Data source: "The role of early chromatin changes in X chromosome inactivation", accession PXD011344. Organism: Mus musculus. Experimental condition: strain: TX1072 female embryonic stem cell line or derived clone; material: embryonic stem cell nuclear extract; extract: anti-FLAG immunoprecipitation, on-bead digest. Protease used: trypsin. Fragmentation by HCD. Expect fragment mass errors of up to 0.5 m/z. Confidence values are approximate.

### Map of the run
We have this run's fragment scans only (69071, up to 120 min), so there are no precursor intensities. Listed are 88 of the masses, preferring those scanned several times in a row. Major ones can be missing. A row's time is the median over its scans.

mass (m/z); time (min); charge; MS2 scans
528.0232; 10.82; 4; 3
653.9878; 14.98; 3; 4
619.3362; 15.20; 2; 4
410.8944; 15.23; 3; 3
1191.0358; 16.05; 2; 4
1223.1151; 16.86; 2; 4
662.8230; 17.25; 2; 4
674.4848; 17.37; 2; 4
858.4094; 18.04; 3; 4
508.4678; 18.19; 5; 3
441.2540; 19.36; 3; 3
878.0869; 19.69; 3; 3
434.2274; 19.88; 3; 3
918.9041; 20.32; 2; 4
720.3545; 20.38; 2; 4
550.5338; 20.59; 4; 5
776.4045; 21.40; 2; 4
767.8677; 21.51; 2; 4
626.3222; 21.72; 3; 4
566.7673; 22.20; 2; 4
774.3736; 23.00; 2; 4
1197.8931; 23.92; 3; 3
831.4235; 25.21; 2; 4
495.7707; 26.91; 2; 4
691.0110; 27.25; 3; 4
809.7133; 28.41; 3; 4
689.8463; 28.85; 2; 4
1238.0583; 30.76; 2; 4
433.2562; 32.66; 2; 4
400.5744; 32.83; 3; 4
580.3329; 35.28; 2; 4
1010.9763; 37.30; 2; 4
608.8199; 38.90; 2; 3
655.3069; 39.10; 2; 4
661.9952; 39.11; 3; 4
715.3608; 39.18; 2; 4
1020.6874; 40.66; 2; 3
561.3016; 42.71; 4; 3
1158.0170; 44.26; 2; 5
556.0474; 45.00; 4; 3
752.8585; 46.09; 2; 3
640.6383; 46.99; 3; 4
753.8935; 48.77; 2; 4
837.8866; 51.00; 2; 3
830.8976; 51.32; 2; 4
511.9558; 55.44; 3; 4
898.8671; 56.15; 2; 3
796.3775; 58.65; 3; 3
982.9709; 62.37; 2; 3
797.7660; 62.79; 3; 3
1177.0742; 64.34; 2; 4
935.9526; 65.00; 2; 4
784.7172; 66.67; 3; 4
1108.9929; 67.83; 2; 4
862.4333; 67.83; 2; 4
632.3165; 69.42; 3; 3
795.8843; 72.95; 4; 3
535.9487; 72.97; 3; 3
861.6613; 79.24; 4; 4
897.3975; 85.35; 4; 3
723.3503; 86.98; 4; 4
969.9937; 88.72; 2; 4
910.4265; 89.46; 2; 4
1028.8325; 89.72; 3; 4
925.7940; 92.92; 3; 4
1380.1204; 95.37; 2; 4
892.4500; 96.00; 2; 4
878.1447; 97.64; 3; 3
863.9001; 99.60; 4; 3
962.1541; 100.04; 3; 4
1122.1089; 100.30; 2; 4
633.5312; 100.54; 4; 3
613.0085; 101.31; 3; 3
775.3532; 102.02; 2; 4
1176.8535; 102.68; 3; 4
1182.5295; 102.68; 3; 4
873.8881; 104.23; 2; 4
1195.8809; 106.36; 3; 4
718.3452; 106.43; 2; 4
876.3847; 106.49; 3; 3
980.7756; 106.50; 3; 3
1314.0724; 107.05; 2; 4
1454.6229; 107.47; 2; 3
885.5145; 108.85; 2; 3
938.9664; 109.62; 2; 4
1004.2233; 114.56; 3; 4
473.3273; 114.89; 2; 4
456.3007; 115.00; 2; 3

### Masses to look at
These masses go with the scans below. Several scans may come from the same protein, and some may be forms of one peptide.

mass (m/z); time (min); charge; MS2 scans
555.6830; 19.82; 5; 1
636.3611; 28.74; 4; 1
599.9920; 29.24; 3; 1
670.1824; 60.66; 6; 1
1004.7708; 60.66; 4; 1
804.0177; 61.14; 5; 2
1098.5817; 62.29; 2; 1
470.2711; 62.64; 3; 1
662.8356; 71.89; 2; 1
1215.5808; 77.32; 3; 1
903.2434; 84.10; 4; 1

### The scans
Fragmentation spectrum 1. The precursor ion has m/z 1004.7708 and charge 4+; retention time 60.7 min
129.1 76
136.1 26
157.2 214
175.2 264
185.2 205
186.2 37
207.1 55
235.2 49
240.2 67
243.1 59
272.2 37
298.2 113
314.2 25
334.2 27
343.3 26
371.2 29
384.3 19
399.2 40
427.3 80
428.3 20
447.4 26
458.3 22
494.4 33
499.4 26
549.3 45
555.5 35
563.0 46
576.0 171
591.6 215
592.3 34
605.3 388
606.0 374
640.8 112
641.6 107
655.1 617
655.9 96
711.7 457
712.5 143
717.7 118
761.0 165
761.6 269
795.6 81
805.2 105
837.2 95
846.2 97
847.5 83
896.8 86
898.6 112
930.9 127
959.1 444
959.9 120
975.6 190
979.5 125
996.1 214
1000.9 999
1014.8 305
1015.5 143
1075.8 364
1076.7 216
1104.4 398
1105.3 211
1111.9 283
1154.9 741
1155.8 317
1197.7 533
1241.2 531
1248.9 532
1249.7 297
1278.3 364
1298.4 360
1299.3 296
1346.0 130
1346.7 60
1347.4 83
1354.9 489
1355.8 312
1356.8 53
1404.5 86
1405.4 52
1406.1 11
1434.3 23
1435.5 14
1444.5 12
Ion assignments: 1154.9 (y19²⁺ or y29³⁺), 655.1 (b11²⁺), 1197.7 (y30³⁺), 1248.9 (y21²⁺), 1354.9 (y23²⁺), 711.7 (b12²⁺), 1104.4 (y18²⁺), 605.3 (b10²⁺), 1075.8 (y17²⁺), 1278.3 (y32³⁺), 1298.4 (y22²⁺), 1014.8 (y26³⁺), 1111.9 (y28³⁺), 175.2 (y1), 157.2 (a2 or y1-H2O), 185.2 (b2), 975.6 (b8), 576.0 (y8²⁺), 761.0 (b13²⁺), 717.7 (y17³⁺), 298.2 (b3), 1404.5 (y24²⁺), 847.5 (b7), 427.3 (b4), 399.2 (a4), 555.5 (b5), 494.4 (y3), 136.1 (Imm-Y), 314.2 (y2-NH3), 428.3 (b4 isotope)
Matches:
1. AIIEKEYQPHVIVSTTGPNPFNTLTDRELEEYRR [99%]
Protein: Alpha-adducin (Add1, Q9QYC0)

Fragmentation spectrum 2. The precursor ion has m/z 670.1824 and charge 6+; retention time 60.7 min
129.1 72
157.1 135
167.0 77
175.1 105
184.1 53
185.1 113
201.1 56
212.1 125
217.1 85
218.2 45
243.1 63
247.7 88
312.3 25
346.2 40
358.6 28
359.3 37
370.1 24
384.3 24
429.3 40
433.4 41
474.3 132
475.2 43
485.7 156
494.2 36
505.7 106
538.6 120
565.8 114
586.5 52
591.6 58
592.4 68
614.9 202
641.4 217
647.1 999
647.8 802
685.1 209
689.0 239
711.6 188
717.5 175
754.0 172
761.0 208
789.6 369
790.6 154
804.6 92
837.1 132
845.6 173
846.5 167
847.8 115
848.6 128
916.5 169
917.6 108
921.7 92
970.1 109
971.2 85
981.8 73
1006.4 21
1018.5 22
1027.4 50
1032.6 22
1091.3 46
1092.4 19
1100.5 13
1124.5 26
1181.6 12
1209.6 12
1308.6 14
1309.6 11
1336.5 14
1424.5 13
Same neutral mass as scan 1, at another charge and at about the same time. Shared peaks include scan 1's b2, b13²⁺, y1, y3 and y17³⁺.
Ion assignments: 761.0 (b13²⁺), 711.6 (b12²⁺ or y17-H2O³⁺), 717.5 (y17³⁺), 157.1 (a2 or y1-H2O), 185.1 (b2), 970.1 (y15²⁺), 175.1 (y1), 921.7 (y14²⁺), 804.6 (b14²⁺), 247.7 (y3²⁺), 167.0 (b2-H2O), 433.4 (y6²⁺), 494.2 (y3), 312.3 (y4²⁺), 1308.6 (b11), 1209.6 (b10), 1309.6 (b11 isotope)
Matches:
1. AIIEKEYQPHVIVSTTGPNPFNTLTDRELEEYRR [99%]
Protein: Alpha-adducin (Add1, Q9QYC0)

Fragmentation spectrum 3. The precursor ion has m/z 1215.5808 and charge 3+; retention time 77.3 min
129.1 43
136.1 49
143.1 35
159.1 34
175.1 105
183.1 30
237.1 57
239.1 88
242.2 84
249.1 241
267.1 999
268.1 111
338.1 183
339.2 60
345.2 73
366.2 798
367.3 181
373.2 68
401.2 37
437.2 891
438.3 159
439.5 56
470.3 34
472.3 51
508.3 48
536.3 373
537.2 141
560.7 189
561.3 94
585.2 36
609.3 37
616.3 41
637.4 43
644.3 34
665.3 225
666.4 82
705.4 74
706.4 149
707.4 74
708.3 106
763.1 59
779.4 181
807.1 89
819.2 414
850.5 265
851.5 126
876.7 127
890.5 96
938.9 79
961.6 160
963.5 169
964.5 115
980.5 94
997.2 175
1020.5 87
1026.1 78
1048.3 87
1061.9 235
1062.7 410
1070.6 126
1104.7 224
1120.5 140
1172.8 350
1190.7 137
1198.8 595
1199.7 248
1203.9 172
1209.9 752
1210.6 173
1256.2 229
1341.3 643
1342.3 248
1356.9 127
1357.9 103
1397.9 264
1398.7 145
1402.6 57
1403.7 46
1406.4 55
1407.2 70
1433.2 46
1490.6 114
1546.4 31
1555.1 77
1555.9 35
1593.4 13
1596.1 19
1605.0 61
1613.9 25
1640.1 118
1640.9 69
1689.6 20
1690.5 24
Ion assignments: 1209.9 (precursor-H2O³⁺), 1341.3 (y26²⁺), 1198.8 (y23²⁺), 819.2 (y16²⁺), 1397.9 (y27²⁺), 1256.2 (y24²⁺), 665.3 (y20³⁺), 560.7 (y11²⁺), 997.2 (y20²⁺), 961.6 (y19²⁺), 1120.5 (y11), 876.7 (y17²⁺), 1070.6 (y21²⁺), 1640.1 (y32²⁺), 1490.6 (y29²⁺), 175.1 (y1), 1555.1 (y30²⁺), 705.4 (y14²⁺), 472.3 (y4-NH3), 1433.2 (y28²⁺), 401.2 (y3-NH3)
Matches:
1. (carb)-SHVAVENALGLDQQFAGLDLNSSDNQSGGSTASRR [30%]
Protein: a variant or close relative of ATP-dependent RNA helicase DDX3X (Ddx3x, Q62167), if the peptide is right

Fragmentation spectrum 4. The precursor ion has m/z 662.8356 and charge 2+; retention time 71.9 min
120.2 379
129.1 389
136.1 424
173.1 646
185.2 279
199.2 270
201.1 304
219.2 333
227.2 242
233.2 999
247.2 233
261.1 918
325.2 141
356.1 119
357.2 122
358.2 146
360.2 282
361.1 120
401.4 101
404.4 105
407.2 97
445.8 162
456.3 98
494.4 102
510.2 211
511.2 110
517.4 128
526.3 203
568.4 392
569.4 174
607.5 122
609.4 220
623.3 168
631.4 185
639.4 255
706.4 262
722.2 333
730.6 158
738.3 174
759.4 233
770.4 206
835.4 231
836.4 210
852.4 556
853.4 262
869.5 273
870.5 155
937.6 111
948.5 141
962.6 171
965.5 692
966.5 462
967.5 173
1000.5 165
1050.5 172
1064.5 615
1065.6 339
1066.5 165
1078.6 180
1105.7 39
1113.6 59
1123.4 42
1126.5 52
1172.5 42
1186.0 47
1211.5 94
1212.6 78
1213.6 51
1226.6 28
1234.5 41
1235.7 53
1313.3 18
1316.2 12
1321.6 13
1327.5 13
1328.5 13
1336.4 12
Ion assignments: 233.2 (a2), 261.1 (b2), 965.5 (y8), 1064.5 (y9), 852.4 (y7), 966.5 (y8 isotope), 129.1 (y1-H2O), 120.2 (Imm-F), 1065.6 (y9 isotope), 360.2 (b3), 853.4 (y7 isotope), 835.4 (y7-NH3), 609.4 (y5), 510.2 (y4), 738.3 (y6), 407.2 (y3), 1211.5 (y10), 1212.6 (y10 isotope)
Matches:
1. LFVINEVCEMK [99%]
Protein: Ribosome biogenesis protein BRX1 homolog (Brix1, Q9DCA5)

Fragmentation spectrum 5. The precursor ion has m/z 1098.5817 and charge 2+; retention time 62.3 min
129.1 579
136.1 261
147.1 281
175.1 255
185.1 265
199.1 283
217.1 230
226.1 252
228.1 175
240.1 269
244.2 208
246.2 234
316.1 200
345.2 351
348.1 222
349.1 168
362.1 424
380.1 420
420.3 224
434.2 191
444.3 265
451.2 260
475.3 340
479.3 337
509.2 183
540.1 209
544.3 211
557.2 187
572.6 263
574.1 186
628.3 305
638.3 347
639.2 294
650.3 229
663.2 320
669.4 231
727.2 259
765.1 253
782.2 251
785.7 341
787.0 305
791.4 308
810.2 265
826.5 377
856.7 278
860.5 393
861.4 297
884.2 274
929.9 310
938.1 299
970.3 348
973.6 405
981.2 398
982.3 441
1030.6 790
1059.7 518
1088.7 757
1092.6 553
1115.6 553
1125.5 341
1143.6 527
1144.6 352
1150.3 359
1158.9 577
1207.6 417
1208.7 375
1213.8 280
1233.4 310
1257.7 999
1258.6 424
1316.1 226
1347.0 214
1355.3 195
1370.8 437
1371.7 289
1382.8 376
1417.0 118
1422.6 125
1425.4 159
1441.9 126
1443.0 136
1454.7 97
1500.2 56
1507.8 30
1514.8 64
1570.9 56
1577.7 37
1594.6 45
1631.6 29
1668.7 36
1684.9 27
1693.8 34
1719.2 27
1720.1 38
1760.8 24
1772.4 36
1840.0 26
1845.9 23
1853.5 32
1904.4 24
Ion assignments: 1257.7 (y11), 1030.6 (y9), 129.1 (y1-H2O), 1143.6 (y10), 1370.8 (y12), 1258.6 (y11 isotope), 362.1 (b3-H2O), 380.1 (b3), 973.6 (y17²⁺), 826.5 (b7), 1144.6 (y10 isotope), 345.2 (y3), 479.3 (b4), 1371.7 (y12 isotope), 147.1 (y1), 444.3 (y4), 451.2 (a4), 246.2 (y2), 228.1 (y2-H2O), 1443.0 (y13 isotope), 1441.9 (y13), 1570.9 (y14)
Matches:
1. YSEVFEAINITNNEKVVVK [99%]
Protein: Casein kinase II subunit alpha (Csnk2a1, Q60737)

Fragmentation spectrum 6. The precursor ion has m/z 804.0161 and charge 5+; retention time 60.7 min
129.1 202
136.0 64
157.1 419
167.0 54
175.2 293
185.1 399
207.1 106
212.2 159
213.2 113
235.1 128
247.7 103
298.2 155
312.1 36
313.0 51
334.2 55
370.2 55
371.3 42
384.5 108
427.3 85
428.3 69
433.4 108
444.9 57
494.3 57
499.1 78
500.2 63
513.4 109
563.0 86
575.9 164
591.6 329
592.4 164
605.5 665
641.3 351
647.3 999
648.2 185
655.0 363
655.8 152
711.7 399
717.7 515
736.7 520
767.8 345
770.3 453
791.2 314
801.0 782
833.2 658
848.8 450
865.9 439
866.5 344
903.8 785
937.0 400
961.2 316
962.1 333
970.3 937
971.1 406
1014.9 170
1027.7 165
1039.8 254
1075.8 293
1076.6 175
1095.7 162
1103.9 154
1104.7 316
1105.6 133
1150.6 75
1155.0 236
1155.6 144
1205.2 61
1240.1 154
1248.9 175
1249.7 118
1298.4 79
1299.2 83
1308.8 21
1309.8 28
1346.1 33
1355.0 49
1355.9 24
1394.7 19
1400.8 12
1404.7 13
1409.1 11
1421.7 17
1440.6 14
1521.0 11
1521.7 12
Same neutral mass as scan 2, in a different charge state and at about the same time. Recurring here: that scan's b11, y1, y3, y3²⁺, y4²⁺, y6²⁺, y15²⁺ and y17³⁺.
Ion assignments: 970.3 (y15²⁺), 903.8 (y23³⁺), 605.5 (b10²⁺), 833.2 (y21³⁺), 736.7 (y18³⁺), 717.7 (y17³⁺), 770.3 (y19³⁺), 865.9 (y22³⁺), 157.1 (a2 or y1-H2O), 711.7 (b12²⁺), 185.1 (b2), 655.0 (b11²⁺), 791.2 (y12²⁺), 175.2 (y1), 1075.8 (y17²⁺), 1039.8 (b19²⁺), 1155.0 (y19²⁺ or y29³⁺), 1248.9 (y21²⁺), 1014.9 (y26³⁺), 575.9 (y8²⁺), 298.2 (b3), 1103.9 (y18²⁺), 433.4 (y6²⁺), 247.7 (y3²⁺), 427.3 (b4), 1298.4 (y22²⁺), 1150.6 (y8), 136.0 (Imm-Y), 1205.2 (y20²⁺), 494.3 (y3), 167.0 (b2-H2O), 1355.0 (y23²⁺), 312.1 (y4²⁺), 1308.8 (b11), 1421.7 (b12), 1521.0 (b13)
Matches:
1. AIIEKEYQPHVIVSTTGPNPFNTLTDRELEEYRR [99%]
Protein: Alpha-adducin (Add1, Q9QYC0)

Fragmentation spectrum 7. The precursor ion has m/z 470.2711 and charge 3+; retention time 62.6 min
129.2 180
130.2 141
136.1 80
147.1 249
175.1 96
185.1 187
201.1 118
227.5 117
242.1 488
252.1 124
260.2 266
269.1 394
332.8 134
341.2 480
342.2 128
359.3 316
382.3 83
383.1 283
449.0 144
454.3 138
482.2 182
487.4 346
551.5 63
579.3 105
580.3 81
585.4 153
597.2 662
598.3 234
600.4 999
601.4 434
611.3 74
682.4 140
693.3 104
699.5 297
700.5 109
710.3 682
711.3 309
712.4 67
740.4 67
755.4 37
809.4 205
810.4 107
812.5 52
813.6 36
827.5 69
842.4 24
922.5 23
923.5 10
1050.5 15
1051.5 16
Ion assignments: 600.4 (y5), 710.3 (b6), 597.2 (b5), 242.1 (b4²⁺ or y2-H2O), 341.2 (y3-H2O), 601.4 (y5 isotope), 269.1 (b2), 487.4 (y4), 359.3 (y3), 711.3 (b6 isotope), 699.5 (y6), 383.1 (b3), 260.2 (y2), 147.1 (y1), 598.3 (b5 isotope), 809.4 (b7), 482.2 (b4), 129.2 (y1-H2O), 252.1 (b2-NH3), 700.5 (y6 isotope), 810.4 (b7 isotope), 579.3 (b5-H2O), 812.5 (y7), 922.5 (b8), 1050.5 (b9), 923.5 (b8 isotope)
Matches:
1. MHNVDLVLQVLK [99%]
Protein: Abnormal spindle-like microcephaly-associated protein homolog (Aspm, Q8CJ27)

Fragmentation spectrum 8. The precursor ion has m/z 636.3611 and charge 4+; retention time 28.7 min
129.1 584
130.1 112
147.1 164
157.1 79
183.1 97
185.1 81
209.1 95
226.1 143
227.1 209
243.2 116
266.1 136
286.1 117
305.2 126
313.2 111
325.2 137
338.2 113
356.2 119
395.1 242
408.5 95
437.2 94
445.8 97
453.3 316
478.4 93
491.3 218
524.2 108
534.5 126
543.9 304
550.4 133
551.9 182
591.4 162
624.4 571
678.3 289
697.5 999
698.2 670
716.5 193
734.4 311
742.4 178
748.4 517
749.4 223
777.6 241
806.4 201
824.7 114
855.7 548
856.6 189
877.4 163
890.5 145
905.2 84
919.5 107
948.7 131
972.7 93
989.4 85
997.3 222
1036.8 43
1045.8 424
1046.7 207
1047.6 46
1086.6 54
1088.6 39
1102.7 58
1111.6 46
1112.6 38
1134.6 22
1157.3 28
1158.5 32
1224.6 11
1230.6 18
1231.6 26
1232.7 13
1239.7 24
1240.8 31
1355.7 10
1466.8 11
Ion assignments: 697.5 (y20³⁺), 129.1 (y1-H2O), 624.4 (y6), 855.7 (y16²⁺), 1045.8 (y20²⁺), 453.3 (b4), 734.4 (b7), 777.6 (y14²⁺), 997.3 (y19²⁺), 227.1 (b4²⁺), 716.5 (b14²⁺ or b7-H2O), 551.9 (y15³⁺), 147.1 (y1), 890.5 (b9), 226.1 (b2-NH3), 550.4 (b5), 948.7 (y18²⁺), 243.2 (b2), 445.8 (b9²⁺), 972.7 (b10-NH3), 989.4 (b10), 905.2 (y17²⁺), 1111.6 (y10), 1036.8 (y20-H2O²⁺), 1112.6 (y10 isotope), 1239.7 (y11)
Matches:
1. KNPLPPSVGVADKKEETQPPVALK [98%]
Protein: SERPINE1 mRNA-binding protein 1 (Serbp1, Q9CY58)

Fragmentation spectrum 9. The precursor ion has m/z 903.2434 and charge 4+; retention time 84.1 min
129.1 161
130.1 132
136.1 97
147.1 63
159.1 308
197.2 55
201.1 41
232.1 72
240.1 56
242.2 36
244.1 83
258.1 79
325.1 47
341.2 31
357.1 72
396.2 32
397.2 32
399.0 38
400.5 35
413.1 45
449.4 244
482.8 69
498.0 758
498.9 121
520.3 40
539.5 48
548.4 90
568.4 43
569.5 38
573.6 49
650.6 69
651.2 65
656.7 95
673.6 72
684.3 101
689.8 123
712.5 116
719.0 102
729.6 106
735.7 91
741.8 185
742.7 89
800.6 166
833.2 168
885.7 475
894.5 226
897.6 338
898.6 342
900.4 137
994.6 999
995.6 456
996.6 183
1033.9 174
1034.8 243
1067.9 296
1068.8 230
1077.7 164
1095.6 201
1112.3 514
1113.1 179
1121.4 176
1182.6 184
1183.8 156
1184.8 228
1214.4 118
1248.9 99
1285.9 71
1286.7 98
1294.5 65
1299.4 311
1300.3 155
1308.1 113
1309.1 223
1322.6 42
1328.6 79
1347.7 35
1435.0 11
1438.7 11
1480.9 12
Ion assignments: no ion series assigned
Matches: not identified

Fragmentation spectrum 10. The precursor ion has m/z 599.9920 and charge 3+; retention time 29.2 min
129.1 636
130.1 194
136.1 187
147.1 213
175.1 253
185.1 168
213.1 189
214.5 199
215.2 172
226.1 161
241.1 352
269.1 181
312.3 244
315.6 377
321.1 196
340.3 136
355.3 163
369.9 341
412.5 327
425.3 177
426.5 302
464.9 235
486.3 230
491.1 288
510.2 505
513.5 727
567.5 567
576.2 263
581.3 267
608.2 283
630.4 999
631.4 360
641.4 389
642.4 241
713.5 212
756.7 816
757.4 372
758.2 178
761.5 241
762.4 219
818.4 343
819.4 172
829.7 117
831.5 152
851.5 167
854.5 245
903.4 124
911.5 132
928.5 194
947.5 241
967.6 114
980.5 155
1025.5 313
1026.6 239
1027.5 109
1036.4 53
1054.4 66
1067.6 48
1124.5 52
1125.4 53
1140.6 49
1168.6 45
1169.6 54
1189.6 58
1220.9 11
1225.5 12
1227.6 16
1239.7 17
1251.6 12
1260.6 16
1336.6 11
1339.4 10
Ion assignments: 630.4 (y6), 129.1 (a1), 641.4 (b5), 315.6 (y6²⁺), 631.4 (y6 isotope), 818.4 (y8), 369.9 (b6²⁺), 426.5 (b7²⁺), 491.1 (b8²⁺), 175.1 (y1), 947.5 (y9), 713.5 (y7-H2O), 321.1 (b5²⁺), 136.1 (b2²⁺), 819.4 (y8 isotope), 851.5 (b7), 980.5 (b8), 1140.6 (y11-NH3), 1067.6 (b9), 1168.6 (b10)
Matches:
1. RIHFSPLESTPSTVAR [99%]
Protein: Abnormal spindle-like microcephaly-associated protein homolog (Aspm, Q8CJ27)

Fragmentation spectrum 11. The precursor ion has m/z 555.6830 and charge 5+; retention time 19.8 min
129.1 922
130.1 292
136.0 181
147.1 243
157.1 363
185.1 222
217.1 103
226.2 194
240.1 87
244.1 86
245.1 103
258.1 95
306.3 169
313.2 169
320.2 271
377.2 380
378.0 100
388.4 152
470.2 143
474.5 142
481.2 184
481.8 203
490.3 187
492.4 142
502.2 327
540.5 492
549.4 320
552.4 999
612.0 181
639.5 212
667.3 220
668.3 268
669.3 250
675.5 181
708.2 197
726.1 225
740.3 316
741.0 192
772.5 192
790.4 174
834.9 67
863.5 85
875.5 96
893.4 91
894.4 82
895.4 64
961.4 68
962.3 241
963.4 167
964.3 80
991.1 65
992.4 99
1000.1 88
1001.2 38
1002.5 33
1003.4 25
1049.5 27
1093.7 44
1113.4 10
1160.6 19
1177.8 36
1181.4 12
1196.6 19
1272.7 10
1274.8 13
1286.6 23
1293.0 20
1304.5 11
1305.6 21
Ion assignments: 552.4 (precursor-H2O⁵⁺), 129.1 (a1 or y1-H2O), 377.2 (b8²⁺), 502.2 (b6), 549.4 (b11²⁺), 320.2 (b7²⁺), 668.3 (y11²⁺), 147.1 (y1), 726.1 (y12²⁺), 667.3 (b19³⁺), 639.5 (b7), 136.0 (Imm-Y), 388.4 (y3), 470.2 (b9²⁺), 992.4 (y8), 258.1 (y2-NH3), 1000.1 (b19²⁺), 863.5 (y7), 991.1 (b19-H2O²⁺), 1093.7 (y9), 1002.5 (y17-H2O²⁺), 1305.6 (b24-H2O²⁺), 1196.6 (b12)
Matches:
1. RGGSGSHNWGTVKDELTESPKYIQK [99%]
Protein: SERPINE1 mRNA-binding protein 1 (Serbp1, Q9CY58)

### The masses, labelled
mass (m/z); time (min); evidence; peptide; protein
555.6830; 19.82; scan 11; RGGSGSHNWGTVKDELTESPKYIQK; Serbp1
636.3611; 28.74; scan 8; KNPLPPSVGVADKKEETQPPVALK; Serbp1
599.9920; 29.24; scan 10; RIHFSPLESTPSTVAR; Aspm
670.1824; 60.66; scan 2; AIIEKEYQPHVIVSTTGPNPFNTLTDRELEEYRR; Add1
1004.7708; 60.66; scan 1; AIIEKEYQPHVIVSTTGPNPFNTLTDRELEEYRR; Add1
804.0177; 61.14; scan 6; AIIEKEYQPHVIVSTTGPNPFNTLTDRELEEYRR; Add1
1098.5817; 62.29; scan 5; YSEVFEAINITNNEKVVVK; Csnk2a1
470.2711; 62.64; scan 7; MHNVDLVLQVLK; Aspm
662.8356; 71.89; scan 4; LFVINEVCEMK; Brix1
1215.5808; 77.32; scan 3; (carb)-SHVAVENALGLDQQFAGLDLNSSDNQSGGSTASRR (only a guess); a variant or close relative of Ddx3x, if the peptide is right
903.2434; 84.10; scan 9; unknown; -

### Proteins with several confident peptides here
- Scans 7 and 10: 2 peptides of Abnormal spindle-like microcephaly-associated protein homolog (Aspm, Q8CJ27). These scans cover residues 569-584 and 974-985 of its 3122 residues.
- Scans 8 and 11: 2 peptides of SERPINE1 mRNA-binding protein 1 (Serbp1, Q9CY58). These scans cover residues 79-102 and 216-240 of its 407 residues.